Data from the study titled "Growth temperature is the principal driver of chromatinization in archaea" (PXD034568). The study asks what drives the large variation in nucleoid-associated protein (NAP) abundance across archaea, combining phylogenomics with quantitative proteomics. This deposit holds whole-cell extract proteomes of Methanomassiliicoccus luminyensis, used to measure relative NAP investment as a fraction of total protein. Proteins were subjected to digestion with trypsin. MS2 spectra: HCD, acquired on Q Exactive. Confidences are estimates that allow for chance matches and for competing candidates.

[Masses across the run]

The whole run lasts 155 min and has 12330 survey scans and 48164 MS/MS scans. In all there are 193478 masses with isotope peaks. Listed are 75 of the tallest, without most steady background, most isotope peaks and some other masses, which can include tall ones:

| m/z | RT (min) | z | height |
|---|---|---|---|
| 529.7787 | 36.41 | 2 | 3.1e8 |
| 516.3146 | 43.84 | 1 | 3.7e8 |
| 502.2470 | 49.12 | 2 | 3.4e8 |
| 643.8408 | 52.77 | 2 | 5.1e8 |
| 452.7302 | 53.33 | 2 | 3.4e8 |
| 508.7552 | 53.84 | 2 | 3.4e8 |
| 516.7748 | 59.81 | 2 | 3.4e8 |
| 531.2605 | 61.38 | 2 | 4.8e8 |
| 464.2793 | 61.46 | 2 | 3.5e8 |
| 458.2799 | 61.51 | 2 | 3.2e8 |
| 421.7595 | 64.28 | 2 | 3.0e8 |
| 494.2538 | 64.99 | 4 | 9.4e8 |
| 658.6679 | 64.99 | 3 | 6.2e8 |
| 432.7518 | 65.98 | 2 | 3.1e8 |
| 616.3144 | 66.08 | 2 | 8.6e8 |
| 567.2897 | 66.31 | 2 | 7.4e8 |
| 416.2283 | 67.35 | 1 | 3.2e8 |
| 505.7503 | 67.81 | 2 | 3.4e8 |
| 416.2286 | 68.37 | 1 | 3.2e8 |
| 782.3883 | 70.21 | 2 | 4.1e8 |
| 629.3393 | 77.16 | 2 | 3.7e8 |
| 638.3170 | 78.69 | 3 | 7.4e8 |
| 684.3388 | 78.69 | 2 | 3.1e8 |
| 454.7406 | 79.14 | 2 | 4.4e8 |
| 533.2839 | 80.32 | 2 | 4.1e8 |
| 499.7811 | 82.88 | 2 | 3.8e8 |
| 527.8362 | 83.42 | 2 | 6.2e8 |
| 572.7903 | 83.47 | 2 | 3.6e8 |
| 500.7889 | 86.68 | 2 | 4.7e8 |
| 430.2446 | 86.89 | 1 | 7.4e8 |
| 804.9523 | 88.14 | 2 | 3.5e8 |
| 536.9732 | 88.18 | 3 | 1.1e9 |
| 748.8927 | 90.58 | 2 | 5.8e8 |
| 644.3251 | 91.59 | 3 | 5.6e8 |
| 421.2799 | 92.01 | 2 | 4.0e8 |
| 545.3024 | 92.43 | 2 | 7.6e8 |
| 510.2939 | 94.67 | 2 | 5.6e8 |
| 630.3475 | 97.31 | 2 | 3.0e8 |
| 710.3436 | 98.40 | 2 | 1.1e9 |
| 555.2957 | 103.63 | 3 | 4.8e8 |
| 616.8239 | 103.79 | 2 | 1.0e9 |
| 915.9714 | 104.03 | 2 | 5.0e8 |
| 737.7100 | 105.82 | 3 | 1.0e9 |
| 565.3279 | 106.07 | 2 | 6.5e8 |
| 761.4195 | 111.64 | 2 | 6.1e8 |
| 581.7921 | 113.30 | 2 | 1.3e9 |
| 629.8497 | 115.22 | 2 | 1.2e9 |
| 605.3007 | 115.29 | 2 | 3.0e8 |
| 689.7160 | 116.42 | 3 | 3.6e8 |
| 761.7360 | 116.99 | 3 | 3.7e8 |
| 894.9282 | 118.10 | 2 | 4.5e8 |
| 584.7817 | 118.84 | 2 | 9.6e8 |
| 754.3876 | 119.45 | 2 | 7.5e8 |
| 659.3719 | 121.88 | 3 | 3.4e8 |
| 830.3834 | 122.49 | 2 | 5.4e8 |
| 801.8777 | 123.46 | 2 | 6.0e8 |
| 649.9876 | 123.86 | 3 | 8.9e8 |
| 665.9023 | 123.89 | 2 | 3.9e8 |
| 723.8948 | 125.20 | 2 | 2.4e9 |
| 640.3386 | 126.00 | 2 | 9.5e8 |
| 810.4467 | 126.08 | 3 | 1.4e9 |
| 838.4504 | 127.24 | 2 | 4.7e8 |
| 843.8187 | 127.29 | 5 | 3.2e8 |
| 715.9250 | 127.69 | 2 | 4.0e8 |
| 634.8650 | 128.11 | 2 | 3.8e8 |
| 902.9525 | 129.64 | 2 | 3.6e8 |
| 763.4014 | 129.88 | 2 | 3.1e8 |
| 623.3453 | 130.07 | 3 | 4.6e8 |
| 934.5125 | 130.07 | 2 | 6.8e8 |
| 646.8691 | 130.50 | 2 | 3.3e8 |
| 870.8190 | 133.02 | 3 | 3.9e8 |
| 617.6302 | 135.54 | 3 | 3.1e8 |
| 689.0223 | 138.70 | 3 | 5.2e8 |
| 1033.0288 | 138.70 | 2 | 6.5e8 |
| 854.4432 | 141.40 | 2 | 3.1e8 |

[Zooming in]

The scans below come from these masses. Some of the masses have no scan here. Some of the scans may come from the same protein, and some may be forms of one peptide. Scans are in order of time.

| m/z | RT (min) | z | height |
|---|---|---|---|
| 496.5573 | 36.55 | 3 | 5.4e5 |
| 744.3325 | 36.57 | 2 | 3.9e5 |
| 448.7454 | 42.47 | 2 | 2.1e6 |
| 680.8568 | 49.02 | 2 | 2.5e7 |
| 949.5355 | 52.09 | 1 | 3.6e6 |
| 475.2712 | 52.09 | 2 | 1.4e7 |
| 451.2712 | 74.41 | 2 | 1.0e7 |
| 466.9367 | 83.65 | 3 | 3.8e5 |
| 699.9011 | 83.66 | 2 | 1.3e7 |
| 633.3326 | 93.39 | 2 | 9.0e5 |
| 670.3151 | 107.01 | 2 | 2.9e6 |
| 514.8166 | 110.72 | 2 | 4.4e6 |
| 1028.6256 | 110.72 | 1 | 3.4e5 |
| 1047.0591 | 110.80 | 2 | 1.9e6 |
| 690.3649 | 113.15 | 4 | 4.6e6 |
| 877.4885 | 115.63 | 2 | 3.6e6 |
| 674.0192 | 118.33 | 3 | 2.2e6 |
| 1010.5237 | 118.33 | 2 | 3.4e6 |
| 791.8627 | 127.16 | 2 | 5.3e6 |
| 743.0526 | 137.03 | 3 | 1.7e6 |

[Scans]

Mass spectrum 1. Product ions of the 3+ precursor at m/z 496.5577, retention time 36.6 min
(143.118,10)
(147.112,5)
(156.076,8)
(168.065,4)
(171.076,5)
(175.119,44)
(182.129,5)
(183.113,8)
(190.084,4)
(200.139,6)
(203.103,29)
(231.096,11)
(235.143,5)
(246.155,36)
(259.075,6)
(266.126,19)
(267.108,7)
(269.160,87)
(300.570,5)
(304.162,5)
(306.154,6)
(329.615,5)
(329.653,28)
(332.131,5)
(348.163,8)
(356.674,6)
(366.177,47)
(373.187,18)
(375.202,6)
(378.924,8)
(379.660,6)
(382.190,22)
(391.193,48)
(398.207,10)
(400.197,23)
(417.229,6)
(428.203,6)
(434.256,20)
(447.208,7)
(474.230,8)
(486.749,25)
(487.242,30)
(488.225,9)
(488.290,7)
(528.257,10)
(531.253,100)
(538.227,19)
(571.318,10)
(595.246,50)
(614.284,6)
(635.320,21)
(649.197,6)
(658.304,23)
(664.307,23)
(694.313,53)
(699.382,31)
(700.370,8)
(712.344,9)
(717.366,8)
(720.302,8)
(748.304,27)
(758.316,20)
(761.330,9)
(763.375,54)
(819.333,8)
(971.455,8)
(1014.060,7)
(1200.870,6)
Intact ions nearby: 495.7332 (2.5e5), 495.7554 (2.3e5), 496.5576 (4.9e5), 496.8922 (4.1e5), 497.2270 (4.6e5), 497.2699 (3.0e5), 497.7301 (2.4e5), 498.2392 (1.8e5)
Call: YVHQTTYGM(ox)SER, confident, 99%
Fragment matches: 531.253 [y5-CH4SO] | 694.313 [y6-CH4SO] | 595.246 [y5] | 391.193 [y3] | 175.119 [y1] | 400.197 [b3] | 382.190 [b3-H2O] | 758.316 [y6] | 538.227 [y4] | 373.187 [y3-H2O] | 528.257 [b4] | 712.344 [b6-H2O] | 474.230 [y4-CH4SO] | 447.208 [b7^2] | 306.154 [b5-H2O^2] | 379.660 [y6^2] | 356.674 [b6-H2O^2] | 235.143 [a2] | 304.162 [y2]

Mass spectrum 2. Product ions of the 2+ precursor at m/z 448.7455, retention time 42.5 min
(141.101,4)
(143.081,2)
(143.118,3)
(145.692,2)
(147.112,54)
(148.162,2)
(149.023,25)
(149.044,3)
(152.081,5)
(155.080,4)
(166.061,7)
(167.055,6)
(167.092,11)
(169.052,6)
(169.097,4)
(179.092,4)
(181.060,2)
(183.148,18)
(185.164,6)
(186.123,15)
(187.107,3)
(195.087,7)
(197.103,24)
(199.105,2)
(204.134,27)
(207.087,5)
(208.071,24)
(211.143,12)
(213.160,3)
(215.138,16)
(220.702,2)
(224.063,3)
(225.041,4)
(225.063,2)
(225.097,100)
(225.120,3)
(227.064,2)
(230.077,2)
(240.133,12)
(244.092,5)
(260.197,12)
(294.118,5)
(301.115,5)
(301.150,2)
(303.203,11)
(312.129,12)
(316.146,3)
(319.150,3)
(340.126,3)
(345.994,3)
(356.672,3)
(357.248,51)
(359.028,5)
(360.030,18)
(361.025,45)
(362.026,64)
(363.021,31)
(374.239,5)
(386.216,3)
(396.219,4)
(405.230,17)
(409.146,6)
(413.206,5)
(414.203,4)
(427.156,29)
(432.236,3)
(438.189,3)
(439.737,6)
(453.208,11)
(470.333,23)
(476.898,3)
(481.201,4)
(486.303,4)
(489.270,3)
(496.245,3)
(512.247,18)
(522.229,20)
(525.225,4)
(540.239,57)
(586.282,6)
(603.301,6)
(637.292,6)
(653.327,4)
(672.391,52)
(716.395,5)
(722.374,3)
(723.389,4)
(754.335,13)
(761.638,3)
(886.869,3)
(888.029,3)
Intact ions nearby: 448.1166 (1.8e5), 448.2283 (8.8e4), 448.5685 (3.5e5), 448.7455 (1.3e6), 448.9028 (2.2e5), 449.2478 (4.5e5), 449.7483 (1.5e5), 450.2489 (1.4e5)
Call: SHSDLPLK, confident, 99%
Fragment matches: 225.097 [b2] | 540.239 [b5] | 147.112 [y1] | 672.391 [y6] | 357.248 [y3] | 427.156 [b4] | 197.103 [a2] | 470.333 [y4] | 522.229 [b5-H2O] | 512.247 [a5] | 183.148 [int LP-CO] | 405.230 [y7^2] | 312.129 [b3] | 260.197 [y2] | 211.143 [int LP] | 453.208 [int HSDL] | 637.292 [b6] | 439.737 [precursor-H2O^2] | 409.146 [b4-H2O] | 294.118 [b3-H2O] | 207.087 [b2-H2O] | 396.219 [y7-H2O^2] | 319.150 [b6^2] | 340.126 [int HSD]

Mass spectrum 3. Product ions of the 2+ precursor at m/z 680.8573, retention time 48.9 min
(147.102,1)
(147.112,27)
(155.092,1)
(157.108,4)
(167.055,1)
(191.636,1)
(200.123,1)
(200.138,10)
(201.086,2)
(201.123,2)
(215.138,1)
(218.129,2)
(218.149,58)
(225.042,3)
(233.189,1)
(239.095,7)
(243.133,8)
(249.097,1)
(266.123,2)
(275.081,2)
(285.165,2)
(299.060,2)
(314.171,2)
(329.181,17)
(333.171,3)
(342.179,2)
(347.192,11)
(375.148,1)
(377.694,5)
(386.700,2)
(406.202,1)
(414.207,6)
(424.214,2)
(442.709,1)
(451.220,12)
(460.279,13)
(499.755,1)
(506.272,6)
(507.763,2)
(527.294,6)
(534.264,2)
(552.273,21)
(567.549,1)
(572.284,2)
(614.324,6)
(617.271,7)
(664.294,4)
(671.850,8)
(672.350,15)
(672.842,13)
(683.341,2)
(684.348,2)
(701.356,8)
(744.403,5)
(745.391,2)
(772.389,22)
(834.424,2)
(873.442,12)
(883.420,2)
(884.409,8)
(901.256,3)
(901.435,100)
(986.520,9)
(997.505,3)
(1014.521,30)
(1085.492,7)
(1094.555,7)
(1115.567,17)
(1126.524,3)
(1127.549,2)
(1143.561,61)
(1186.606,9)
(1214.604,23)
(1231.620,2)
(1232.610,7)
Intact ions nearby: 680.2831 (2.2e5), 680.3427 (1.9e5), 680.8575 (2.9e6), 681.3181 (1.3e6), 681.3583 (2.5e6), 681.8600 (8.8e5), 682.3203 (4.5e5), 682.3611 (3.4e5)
Call: no reliable match

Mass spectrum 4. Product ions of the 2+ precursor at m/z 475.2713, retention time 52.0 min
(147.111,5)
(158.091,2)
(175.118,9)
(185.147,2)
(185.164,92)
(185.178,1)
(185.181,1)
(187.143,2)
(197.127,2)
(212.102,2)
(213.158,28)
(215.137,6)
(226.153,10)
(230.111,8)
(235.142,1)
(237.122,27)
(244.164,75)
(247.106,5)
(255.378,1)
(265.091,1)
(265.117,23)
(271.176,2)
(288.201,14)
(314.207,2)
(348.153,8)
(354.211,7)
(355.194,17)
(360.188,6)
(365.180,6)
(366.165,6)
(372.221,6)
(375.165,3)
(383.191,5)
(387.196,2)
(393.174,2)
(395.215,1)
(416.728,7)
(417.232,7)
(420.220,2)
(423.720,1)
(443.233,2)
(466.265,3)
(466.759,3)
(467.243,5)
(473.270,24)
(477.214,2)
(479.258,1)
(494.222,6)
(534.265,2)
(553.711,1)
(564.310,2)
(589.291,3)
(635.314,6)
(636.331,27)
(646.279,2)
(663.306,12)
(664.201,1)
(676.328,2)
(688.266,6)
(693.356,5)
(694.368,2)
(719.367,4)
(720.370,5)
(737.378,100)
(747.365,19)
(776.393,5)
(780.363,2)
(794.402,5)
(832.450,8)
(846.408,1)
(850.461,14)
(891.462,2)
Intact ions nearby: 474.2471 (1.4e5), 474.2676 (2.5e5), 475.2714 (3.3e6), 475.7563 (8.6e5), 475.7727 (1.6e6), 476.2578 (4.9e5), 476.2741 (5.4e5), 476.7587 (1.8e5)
Call: VLTYTQPK, confident, 99%
Fragment matches: 737.378 [y6] | 185.164 [a2] | 244.164 [y2] | 213.158 [b2] | 636.331 [y5] | 237.122 [int TY-CO] | 473.270 [y4] | 265.117 [int TY] | 355.194 [y3-NH3] | 850.461 [y7] | 226.153 [y2-H2O] | 348.153 [int TYT-H2O] | 832.450 [y7-H2O] | 230.111 [int TQ] | 354.211 [y3-H2O] | 417.232 [y7-H2O^2 M+1] | 416.728 [y7-H2O^2] | 215.137 [int LT] | 366.165 [int TYT] | 372.221 [y3] | 494.222 [int TYTQ] | 360.188 [y6-H2O^2] | 147.111 [y1] | 247.106 [int TY-H2O] | 719.367 [y6-H2O] | 466.265 [precursor-H2O^2] | 466.759 [precursor-NH3^2] | 375.165 [int YTQ-H2O] | 314.207 [b3] | 187.143 [int LT-CO] | 212.102 [int TQ-H2O] | 393.174 [int YTQ] | 197.127 [int LT-H2O]

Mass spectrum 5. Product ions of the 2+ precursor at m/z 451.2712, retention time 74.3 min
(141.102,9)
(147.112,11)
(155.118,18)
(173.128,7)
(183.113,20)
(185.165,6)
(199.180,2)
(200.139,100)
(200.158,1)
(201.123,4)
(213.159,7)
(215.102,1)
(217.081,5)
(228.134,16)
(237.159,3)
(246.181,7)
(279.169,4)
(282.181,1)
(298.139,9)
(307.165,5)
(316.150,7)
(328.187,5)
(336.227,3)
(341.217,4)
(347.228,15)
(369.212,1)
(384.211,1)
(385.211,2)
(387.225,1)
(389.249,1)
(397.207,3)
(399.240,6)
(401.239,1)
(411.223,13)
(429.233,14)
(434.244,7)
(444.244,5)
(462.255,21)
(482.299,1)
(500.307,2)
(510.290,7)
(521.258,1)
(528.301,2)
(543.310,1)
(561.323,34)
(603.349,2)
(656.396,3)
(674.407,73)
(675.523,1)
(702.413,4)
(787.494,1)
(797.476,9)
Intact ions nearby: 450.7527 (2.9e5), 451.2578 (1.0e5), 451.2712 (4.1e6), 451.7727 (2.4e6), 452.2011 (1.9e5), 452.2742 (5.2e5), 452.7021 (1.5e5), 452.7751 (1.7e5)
Call: NILVDTVK, confident, 99%
Fragment matches: 200.139 [a2] | 674.407 [y6] | 561.323 [y5] | 462.255 [y4] | 183.113 [int TV-H2O] | 228.134 [b2] | 347.228 [y3] | 429.233 [int LVDT] | 147.112 [y1] | 298.139 [int VDT-H2O] | 316.150 [int VDT] | 213.159 [int LV] | 173.128 [int TV-CO] | 246.181 [y2] | 185.165 [int LV-CO] | 444.244 [y4-H2O] | 328.187 [int LVD] | 217.081 [int DT] | 341.217 [b3] | 201.123 [int TV] | 656.396 [y6-H2O] | 543.310 [y5-H2O] | 215.102 [int VD] | 787.494 [y7]

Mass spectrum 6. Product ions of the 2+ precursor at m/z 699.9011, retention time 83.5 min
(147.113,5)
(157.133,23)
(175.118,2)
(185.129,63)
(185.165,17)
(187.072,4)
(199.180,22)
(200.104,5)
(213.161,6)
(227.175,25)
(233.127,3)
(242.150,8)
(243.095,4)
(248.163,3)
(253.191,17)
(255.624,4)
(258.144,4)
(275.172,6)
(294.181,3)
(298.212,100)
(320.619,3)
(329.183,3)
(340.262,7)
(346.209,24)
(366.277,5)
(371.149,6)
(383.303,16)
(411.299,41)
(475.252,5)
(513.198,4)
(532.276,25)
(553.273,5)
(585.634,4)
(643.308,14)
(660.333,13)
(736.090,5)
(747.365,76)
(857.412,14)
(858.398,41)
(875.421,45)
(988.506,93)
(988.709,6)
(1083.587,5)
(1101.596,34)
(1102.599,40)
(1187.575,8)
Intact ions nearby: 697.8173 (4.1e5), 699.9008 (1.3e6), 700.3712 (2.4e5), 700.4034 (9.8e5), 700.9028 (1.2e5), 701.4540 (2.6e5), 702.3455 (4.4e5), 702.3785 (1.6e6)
Call: LAIILQSQGEAQK, confident, 99%
Fragment matches: 298.212 [b3] | 988.506 [y9] | 747.365 [y7] | 185.129 [b2] | 875.421 [y8] | 858.398 [y8-NH3] | 411.299 [b4] | 1102.599 [y10 M+1] | 1101.596 [y10] | 532.276 [y5] | 227.175 [int II] | 346.209 [y3] | 157.133 [a2] | 199.180 [int II-CO] | 383.303 [a4] | 857.412 [y8-H2O] | 643.308 [y6-NH3] | 660.333 [y6] | 242.150 [int LQ] | 340.262 [int IIL] | 275.172 [y2] | 1083.587 [y10-H2O] | 200.104 [int AQ] | 147.113 [y1] | 475.252 [y4] | 258.144 [y2-NH3] | 187.072 [int GE] | 329.183 [y3-NH3]

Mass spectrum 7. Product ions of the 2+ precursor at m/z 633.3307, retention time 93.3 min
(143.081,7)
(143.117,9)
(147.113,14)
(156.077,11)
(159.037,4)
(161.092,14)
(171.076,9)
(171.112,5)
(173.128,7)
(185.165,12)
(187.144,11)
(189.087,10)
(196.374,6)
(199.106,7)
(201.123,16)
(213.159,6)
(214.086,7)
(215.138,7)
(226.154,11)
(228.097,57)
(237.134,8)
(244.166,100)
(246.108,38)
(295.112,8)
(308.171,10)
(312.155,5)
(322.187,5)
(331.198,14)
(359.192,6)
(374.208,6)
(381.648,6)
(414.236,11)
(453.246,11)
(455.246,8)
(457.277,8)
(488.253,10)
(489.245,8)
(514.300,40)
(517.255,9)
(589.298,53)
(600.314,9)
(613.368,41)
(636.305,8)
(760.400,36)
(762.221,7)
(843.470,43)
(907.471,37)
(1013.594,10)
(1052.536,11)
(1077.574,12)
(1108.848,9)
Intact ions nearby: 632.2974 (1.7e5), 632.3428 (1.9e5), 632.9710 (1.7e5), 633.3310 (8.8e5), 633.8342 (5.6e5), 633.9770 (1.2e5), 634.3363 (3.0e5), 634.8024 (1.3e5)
Call: TSGLFM(ox)VGGGVPK, confident, 99%
Fragment matches: 244.166 [y2] | 228.097 [b3-H2O] | 589.298 [b6-CH4SO] | 843.470 [y9-CH4SO] | 613.368 [y7] | 514.300 [y6] | 246.108 [b3] | 907.471 [y9] | 760.400 [y8] | 147.113 [y1] | 331.198 [a4] | 161.092 [a2] | 1077.574 [y11] | 226.154 [y2-H2O] | 189.087 [b2] | 488.253 [b5-H2O] | 143.117 [int GL-CO] | 171.076 [b2-H2O] | 457.277 [y5] | 295.112 [int FM(ox)] | 359.192 [b4] | 171.112 [int GL]

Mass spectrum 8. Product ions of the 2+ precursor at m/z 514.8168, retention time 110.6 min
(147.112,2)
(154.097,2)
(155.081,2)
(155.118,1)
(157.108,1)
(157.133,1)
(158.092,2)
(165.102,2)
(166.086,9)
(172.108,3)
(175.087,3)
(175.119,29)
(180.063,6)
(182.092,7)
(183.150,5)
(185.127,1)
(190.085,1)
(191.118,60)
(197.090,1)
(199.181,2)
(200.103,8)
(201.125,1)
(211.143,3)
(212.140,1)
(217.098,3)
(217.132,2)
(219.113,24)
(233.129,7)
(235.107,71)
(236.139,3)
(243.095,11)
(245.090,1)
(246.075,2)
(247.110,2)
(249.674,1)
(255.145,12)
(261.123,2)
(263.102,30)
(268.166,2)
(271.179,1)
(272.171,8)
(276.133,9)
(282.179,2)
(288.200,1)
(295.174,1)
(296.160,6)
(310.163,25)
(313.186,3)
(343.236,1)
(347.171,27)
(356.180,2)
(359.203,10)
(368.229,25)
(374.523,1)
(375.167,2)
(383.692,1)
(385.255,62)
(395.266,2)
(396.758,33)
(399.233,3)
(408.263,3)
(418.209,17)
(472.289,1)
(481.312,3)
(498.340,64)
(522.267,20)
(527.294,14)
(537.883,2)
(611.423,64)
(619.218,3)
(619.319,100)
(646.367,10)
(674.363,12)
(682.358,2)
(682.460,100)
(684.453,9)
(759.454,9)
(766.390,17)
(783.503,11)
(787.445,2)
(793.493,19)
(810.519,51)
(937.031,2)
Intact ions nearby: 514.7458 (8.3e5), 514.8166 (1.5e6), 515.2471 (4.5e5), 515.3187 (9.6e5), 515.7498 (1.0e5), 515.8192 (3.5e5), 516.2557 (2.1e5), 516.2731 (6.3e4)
Call: AFQAILPIR, confident, 99%
Fragment matches: 682.460 [y6] | 498.340 [y4] | 611.423 [y5] | 385.255 [y3] | 191.118 [a2] | 810.519 [y7] | 175.119 [y1] | 347.171 [b3] | 368.229 [y3-NH3] | 219.113 [b2] | 793.493 [y7-NH3] | 418.209 [b4] | 276.133 [int FQ] | 200.103 [int QA] | 183.150 [int LP-CO] | 172.108 [int QA-CO] | 481.312 [y4-NH3] | 211.143 [int LP] | 313.186 [int QAI] | 158.092 [y1-NH3] | 395.266 [int AILP] | 185.127 [int AI] | 288.200 [y2] | 249.674 [y4^2] | 271.179 [y2-NH3] | 157.108 [y1-H2O] | 157.133 [int AI-CO]

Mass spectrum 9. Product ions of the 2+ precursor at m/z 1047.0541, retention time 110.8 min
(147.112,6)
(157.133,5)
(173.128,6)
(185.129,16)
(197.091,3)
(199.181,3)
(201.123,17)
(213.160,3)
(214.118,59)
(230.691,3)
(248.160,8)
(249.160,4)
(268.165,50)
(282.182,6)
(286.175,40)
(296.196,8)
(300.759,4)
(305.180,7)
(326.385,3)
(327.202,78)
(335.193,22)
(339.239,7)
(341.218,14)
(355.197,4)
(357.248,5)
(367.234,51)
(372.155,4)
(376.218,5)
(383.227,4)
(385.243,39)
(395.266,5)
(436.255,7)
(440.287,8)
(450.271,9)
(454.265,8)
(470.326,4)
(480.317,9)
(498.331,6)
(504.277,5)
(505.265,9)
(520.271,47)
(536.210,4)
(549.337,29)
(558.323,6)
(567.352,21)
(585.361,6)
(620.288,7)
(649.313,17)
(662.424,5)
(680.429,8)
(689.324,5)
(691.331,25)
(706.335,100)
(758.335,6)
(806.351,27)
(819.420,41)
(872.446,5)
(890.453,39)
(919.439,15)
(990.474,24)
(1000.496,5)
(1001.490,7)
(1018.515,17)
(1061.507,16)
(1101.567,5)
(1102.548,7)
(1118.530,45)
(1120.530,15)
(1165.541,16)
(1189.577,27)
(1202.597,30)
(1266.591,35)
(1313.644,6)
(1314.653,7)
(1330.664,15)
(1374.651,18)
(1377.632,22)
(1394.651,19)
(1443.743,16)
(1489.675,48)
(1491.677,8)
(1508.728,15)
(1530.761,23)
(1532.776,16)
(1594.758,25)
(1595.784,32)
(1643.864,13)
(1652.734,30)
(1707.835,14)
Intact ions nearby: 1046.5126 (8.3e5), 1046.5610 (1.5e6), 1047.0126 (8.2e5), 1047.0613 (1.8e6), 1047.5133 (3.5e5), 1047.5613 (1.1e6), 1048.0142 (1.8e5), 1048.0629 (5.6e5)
Call: ALTVLSLETMQSLGQ(deam)GQSTK, probable, 90%
Fragment matches: 706.335 [y7] | 367.234 [b4-H2O] | 268.165 [b3-H2O] | 520.271 [y5] | 819.420 [y8] | 286.175 [b3] | 385.243 [b4] | 1266.591 [y12] | 335.193 [y3] | 1377.632 [y13-H2O] | 567.352 [b6-H2O] | 201.123 [int TV] | 649.313 [y6] | 1165.541 [y11] | 185.129 [b2] | 1508.728 [y14] | 480.317 [b5-H2O] | 1491.677 [y14-NH3] | 680.429 [b7-H2O] | 248.160 [y2] | 173.128 [int TV-CO] | 147.112 [y1] | 585.361 [b6] | 498.331 [b5] | 689.324 [y13-H2O^2] | 157.133 [a2] | 357.248 [a4] | 213.160 [int VL]

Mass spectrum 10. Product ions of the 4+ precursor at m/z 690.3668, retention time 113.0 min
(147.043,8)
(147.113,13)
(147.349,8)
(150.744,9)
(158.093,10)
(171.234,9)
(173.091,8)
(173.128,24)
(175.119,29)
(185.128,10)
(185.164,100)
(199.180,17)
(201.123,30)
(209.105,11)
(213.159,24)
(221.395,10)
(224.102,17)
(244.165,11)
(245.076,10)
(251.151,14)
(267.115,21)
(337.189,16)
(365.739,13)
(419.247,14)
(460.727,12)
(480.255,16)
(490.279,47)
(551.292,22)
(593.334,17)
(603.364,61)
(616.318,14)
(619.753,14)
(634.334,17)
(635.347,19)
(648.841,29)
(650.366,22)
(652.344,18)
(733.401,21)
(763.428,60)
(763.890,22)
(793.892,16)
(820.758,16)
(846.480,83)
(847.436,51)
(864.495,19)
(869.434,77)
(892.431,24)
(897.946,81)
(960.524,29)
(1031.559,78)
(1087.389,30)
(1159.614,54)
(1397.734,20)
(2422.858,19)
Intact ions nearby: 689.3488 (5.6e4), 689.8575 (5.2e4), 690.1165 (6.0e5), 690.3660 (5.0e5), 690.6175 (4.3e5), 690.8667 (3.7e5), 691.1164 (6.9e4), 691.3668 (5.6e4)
Call: IVATHAGITVGPDGATHQALEDIAIMR picked at isotope +1, confident, 99%
Fragment matches: 185.164 [a2] | 846.480 [b9-H2O] | 897.946 [y17^2] | 1031.559 [y9] | 869.434 [y16^2] | 603.364 [y5] | 1159.614 [y10] | 847.436 [y7] | 490.279 [y4] | 201.123 [int TV] | 175.119 [y1] | 960.524 [y8] | 648.841 [y11^2] | 173.128 [int TV-CO] | 213.159 [b2] | 650.366 [b7] | 1397.734 [y12] | 864.495 [b9] | 593.334 [b6] | 419.247 [y3] | 209.105 [int HA] | 245.076 [int ED] | 158.093 [y1-NH3] | 185.128 [int AL] | 173.091 [int AT]

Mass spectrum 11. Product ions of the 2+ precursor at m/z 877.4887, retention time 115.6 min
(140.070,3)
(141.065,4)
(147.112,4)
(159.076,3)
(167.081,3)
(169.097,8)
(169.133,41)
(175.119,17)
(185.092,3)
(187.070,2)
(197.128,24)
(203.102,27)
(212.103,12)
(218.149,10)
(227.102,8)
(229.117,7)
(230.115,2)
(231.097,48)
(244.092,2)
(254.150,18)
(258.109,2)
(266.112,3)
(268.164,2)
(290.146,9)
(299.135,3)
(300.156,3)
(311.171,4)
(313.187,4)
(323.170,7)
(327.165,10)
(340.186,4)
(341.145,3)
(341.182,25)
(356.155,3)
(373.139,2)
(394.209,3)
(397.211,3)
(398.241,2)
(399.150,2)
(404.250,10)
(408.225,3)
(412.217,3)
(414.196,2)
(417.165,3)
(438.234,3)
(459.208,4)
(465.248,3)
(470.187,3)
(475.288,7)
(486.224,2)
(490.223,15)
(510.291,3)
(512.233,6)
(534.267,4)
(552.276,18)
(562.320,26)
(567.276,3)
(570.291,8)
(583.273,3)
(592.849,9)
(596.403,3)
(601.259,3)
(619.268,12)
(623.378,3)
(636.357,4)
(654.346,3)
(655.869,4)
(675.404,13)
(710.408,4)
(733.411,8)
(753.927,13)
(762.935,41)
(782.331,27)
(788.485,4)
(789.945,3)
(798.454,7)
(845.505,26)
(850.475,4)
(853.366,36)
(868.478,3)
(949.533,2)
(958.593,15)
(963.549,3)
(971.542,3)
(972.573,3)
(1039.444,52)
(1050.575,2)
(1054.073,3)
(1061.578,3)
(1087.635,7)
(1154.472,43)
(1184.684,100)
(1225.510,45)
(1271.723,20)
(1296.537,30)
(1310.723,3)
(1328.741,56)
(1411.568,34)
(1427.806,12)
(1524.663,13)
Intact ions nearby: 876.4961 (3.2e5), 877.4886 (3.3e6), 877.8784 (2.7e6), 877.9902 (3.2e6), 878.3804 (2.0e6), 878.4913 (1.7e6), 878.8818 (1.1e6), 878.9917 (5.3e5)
Call: GTAPVGSPELGLISASVAK, confident, 99%
Fragment matches: 1184.684 [y12] | 1328.741 [y14] | 762.935 [y16^2] | 169.133 [int PV-CO] | 845.505 [y9] | 562.320 [y6] | 341.182 [int PVGS] | 197.128 [int PV] | 1271.723 [y13] | 552.276 [b7-H2O] | 254.150 [int PVG] | 958.593 [y10] | 753.927 [y16-H2O^2] | 675.404 [y7] | 212.103 [b3-H2O] | 1427.806 [y15] | 404.250 [y4] | 327.165 [b4] | 218.149 [y2] | 592.849 [y12^2] | 227.102 [int PE] | 570.291 [b7] | 169.097 [int AP] | 798.454 [y17^2] | 475.288 [y5] | 1087.635 [y11] | 141.065 [b2-H2O] | 147.112 [y1] | 655.869 [y14-H2O^2] | 340.186 [int PEL] | 788.485 [y8] | 636.357 [y13^2] | 167.081 [int SP-H2O] | 397.211 [int PELG] | 300.156 [int ELG] | 185.092 [int SP] | 1310.723 [y14-H2O] | 408.225 [b5-H2O] | 623.378 [int PELGLI] | 465.248 [b6-H2O] | 438.234 [int PVGSP] | 868.478 [precursor-H2O^2] | 159.076 [b2] | 567.276 [int PVGSPE] | 510.291 [int PELGL] | 789.945 [y17-NH3^2] | 230.115 [b3] | 268.164 [int APV]

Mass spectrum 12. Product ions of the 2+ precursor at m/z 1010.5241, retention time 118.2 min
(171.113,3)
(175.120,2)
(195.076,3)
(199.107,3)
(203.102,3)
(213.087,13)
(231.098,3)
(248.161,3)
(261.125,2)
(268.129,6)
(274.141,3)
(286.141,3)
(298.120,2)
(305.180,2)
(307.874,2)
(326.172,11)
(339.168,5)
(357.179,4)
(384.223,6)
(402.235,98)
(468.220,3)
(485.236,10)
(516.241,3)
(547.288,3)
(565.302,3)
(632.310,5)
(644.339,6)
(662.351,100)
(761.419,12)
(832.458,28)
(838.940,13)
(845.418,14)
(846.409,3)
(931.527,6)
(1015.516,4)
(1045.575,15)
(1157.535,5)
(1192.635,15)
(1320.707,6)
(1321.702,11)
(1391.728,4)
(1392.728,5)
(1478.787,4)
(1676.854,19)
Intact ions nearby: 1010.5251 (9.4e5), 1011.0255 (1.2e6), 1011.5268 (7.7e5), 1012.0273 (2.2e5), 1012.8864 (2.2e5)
Call: ETLPTSAQFNVAVPYPGTK, confident, 99%
Fragment matches: 662.351 [y6] | 402.235 [y4] | 832.458 [y8] | 1676.854 [y16] | 1045.575 [y10] | 1192.635 [y11] | 838.940 [y16^2] | 213.087 [b2-H2O] | 761.419 [y7] | 326.172 [b3-H2O] | 485.236 [int PTSAQ] | 644.339 [y6-H2O] | 268.129 [int PTS-H2O] | 384.223 [y4-H2O] | 1320.707 [y12] | 931.527 [y9] | 1392.728 [y13 M+1] | 1391.728 [y13] | 1478.787 [y14] | 357.179 [int PTSA] | 203.102 [a2] | 231.098 [b2] | 565.302 [y5] | 547.288 [y5-H2O] | 286.141 [int PTS] | 199.107 [int PT] | 171.113 [int VA] | 248.161 [y2] | 305.180 [y3] | 261.125 [int PY]

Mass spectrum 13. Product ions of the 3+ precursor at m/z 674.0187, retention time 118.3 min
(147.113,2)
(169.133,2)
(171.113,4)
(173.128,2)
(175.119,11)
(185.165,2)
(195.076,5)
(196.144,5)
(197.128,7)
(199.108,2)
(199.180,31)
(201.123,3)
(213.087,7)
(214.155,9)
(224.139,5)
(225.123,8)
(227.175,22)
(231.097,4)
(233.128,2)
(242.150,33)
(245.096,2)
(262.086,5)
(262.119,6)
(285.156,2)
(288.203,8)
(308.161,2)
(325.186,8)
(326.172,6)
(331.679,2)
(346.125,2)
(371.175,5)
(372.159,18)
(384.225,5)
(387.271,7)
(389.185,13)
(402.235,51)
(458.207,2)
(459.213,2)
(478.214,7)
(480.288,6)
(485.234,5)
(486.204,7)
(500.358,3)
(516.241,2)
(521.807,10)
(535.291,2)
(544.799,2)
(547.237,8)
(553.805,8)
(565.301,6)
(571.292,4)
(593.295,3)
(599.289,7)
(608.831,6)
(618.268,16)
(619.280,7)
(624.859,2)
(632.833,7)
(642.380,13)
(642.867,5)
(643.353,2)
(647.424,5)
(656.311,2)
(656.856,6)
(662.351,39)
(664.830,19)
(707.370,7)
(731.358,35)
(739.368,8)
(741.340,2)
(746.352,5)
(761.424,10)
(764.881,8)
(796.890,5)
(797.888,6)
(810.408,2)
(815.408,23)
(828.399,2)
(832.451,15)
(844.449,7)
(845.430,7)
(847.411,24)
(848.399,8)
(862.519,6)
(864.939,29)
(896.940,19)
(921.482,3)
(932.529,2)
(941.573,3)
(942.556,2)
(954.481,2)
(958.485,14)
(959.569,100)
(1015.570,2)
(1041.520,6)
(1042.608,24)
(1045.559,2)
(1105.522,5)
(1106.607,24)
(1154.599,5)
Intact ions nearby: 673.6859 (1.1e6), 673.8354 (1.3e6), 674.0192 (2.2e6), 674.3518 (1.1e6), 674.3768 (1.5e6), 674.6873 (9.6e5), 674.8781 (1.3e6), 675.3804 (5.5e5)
The same neutral mass as scan 12, in a different charge state and at about the same time. The peaks in common include scan 12's b2, y4, y5, y6, y7, y8 and y10.
Call: ETLPTSAQFNVAVPYPGTK, confident, 99%
Fragment matches: 402.235 [y4] | 662.351 [y6] | 731.358 [y14-NH3^2] | 832.451 [y8] | 761.424 [y7] | 213.087 [b2-H2O] | 565.301 [y5] | 326.172 [b3-H2O] | 384.225 [y4-H2O] | 231.097 [b2] | 331.679 [y6^2] | 1045.559 [y10] | 828.399 [b8] | 147.113 [y1] | 810.408 [b8-H2O]

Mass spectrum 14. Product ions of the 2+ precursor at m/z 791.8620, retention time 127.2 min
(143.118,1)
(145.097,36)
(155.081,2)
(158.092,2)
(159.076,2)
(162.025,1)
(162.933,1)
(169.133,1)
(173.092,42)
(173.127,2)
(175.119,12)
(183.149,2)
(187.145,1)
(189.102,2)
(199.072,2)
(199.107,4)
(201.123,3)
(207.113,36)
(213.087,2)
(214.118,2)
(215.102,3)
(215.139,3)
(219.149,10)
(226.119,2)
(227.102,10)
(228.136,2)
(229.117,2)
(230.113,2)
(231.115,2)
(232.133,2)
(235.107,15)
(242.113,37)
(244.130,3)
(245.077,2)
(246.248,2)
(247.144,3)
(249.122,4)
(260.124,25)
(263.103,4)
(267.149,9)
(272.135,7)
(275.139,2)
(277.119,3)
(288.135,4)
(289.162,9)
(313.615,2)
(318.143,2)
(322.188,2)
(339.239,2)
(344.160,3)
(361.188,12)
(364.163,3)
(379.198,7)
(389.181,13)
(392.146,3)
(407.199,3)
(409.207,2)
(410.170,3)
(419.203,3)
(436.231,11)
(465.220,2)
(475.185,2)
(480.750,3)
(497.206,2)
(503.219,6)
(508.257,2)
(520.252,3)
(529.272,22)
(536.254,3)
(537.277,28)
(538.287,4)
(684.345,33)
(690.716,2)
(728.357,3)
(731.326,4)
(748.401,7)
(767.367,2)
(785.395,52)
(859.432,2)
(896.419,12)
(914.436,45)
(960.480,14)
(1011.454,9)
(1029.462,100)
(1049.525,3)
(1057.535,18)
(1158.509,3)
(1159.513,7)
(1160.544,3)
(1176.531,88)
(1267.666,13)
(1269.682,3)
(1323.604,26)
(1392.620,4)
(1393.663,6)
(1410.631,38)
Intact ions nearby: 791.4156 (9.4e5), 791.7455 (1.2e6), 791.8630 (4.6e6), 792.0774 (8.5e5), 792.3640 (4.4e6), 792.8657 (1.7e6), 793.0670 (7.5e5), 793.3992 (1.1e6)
Call: TASFFDETFTFNR, confident, 99%
Fragment matches: 1029.462 [y8] | 1176.531 [y9] | 785.395 [y6] | 914.436 [y7] | 173.092 [b2] | 1410.631 [y11] | 242.113 [b3-H2O] | 145.097 [a2] | 207.113 [int SF-CO] | 684.345 [y5] | 537.277 [y4] | 1323.604 [y10] | 260.124 [b3] | 235.107 [int SF] | 389.181 [b4-H2O] | 896.419 [y7-H2O] | 175.119 [y1] | 436.231 [y3] | 289.162 [y2] | 1011.454 [y8-H2O] | 272.135 [y2-NH3] | 1159.513 [y9-NH3] | 249.122 [int TF] | 263.103 [int FD] | 1392.620 [y11-H2O] | 392.146 [int FDE] | 520.252 [y4-NH3] | 410.170 [int FFD] | 536.254 [b5-H2O] | 419.203 [y3-NH3] | 497.206 [int SFFD] | 155.081 [b2-H2O] | 158.092 [y1-NH3] | 245.077 [int DE] | 159.076 [int AS]

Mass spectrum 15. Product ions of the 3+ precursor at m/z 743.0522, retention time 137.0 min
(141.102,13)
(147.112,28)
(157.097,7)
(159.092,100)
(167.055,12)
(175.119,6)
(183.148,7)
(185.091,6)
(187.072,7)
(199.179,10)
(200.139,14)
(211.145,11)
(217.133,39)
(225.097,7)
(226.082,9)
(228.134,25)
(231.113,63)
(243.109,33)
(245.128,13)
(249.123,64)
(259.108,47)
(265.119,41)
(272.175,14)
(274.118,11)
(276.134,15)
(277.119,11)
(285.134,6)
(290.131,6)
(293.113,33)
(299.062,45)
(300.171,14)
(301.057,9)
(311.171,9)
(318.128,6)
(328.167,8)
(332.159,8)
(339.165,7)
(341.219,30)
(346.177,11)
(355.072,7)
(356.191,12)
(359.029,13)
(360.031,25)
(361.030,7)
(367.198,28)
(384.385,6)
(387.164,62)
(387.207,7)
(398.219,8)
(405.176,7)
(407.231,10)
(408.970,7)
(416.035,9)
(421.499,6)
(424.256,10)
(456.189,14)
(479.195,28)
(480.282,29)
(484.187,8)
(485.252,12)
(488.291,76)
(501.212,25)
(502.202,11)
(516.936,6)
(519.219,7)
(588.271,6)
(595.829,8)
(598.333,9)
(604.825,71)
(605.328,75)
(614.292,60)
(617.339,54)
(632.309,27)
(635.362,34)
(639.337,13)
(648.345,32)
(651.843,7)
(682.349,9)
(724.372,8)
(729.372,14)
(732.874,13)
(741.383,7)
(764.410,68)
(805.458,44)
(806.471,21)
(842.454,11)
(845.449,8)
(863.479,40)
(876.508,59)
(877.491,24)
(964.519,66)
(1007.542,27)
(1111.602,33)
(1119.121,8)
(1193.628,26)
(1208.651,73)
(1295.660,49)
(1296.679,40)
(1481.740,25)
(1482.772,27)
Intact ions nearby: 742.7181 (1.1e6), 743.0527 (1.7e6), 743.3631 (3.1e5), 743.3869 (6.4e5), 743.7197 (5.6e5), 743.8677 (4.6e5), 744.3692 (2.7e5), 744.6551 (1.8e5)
Call: EFQNLIWSPFTVFHIGYK picked at isotope +1, confident, 99%
Fragment matches: 159.092 [W immonium] | 605.328 [y10^2 M+1] | 1208.651 [y10] | 604.825 [y10^2] | 764.410 [y6] | 964.519 [y8] | 249.123 [a2] | 387.164 [b3-H2O] | 614.292 [b5-H2O] | 617.339 [y5] | 1295.660 [y11] | 259.108 [b2-H2O] | 863.479 [y7] | 217.133 [int PF-CO] | 243.109 [int QN] | 1111.602 [y9] | 648.345 [y11^2] | 341.219 [int NLI] | 480.282 [y4] | 147.112 [y1] | 367.198 [y3] | 632.309 [b5] | 501.212 [b4-H2O] | 1481.740 [y12] | 228.134 [int NL] | 276.134 [int FQ] | 300.171 [int IW] | 272.175 [int IW-CO] | 729.372 [int PFTVFH] | 200.139 [int NL-CO] | 245.128 [int PF] | 639.337 [y11-H2O^2] | 732.874 [y12-NH3^2] | 485.252 [int TVFH] | 356.191 [int QNL] | 502.202 [b4-NH3] | 346.177 [int PFT] | 277.119 [b2] | 274.118 [int WS] | 595.829 [y10-H2O^2] | 328.167 [int PFT-H2O] | 845.449 [y14-H2O^2] | 332.159 [int SPF] | 398.219 [int FHI] | 741.383 [y12^2] | 157.097 [int SP-CO] | 405.176 [b3] | 519.219 [b4] | 185.091 [int SP] | 285.134 [int FH]

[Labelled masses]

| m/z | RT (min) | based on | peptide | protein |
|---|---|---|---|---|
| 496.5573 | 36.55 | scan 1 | YVHQTTYGM(ox)SER | proS |
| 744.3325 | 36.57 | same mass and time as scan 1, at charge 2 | YVHQTTYGM(ox)SER | proS |
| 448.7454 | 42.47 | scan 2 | SHSDLPLK | proS |
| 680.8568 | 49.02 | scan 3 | unlabelled | - |
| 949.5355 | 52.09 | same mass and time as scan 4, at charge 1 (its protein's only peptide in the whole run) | VLTYTQPK | rpl3p (rests on one peptide) |
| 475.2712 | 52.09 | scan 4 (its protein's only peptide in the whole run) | VLTYTQPK | rpl3p (rests on one peptide) |
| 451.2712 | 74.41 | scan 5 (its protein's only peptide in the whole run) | NILVDTVK | Flavodoxin/nitric oxide synthase (R9TA64) (rests on one peptide) |
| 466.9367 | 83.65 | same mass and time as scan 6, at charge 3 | LAIILQSQGEAQK | Putative stomatin/prohibitin-family membrane protease subunit YbbK (R9T685) |
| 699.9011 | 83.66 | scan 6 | LAIILQSQGEAQK | Putative stomatin/prohibitin-family membrane protease subunit YbbK (R9T685) |
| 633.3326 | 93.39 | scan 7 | TSGLFM(ox)VGGGVPK | Deoxyhypusine synthase-like protein (R9T9B6) |
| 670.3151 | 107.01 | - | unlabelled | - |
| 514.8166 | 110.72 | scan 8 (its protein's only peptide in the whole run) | AFQAILPIR | gyrB (rests on one peptide) |
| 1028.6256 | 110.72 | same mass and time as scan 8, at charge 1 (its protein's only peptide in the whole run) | AFQAILPIR | gyrB (rests on one peptide) |
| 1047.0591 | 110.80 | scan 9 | ALTVLSLETMQSLGQ(deam)GQSTK | Putative stomatin/prohibitin-family membrane protease subunit YbbK (R9T685) |
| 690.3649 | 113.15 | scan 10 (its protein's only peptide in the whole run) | IVATHAGITVGPDGATHQALEDIAIMR picked at isotope +1 | Transketolase, C-terminal subunit (R9TBI4) (rests on one peptide) |
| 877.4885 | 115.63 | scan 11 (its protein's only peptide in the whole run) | GTAPVGSPELGLISASVAK | [trimethylamine--corrinoid protein] Co-methyltransferase (M9SDS7) (rests on one peptide) |
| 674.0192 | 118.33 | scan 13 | ETLPTSAQFNVAVPYPGTK | Fe-S oxidoreductase (R9T855) |
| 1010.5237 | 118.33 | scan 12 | ETLPTSAQFNVAVPYPGTK | Fe-S oxidoreductase (R9T855) |
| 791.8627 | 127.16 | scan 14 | TASFFDETFTFNR | Fe-S oxidoreductase (R9T855) |
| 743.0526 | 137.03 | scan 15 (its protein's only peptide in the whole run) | EFQNLIWSPFTVFHIGYK picked at isotope +1 | Uroporphyrinogen-III decarboxylase (R9T4M2) (rests on one peptide) |

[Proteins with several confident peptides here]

- Scans 1 and 2: 2 peptides of Proline--tRNA ligase (proS, R9T8W0, Methanomassiliicoccus intestinalis). These scans cover residues 123-130 and 250-261 of its 468 residues.
- Scans 6 and 9: 2 peptides of Putative stomatin/prohibitin-family membrane protease subunit YbbK (MMINT_07380, R9T685, Methanomassiliicoccus intestinalis). These scans cover residues 189-201 and 216-235 of its 317 residues.
- Scans 12, 13 and 14: 2 peptides of Fe-S oxidoreductase (MMINT_15210, R9T855, Methanomassiliicoccus intestinalis). These scans cover residues 244-256 and 363-381 of its 471 residues.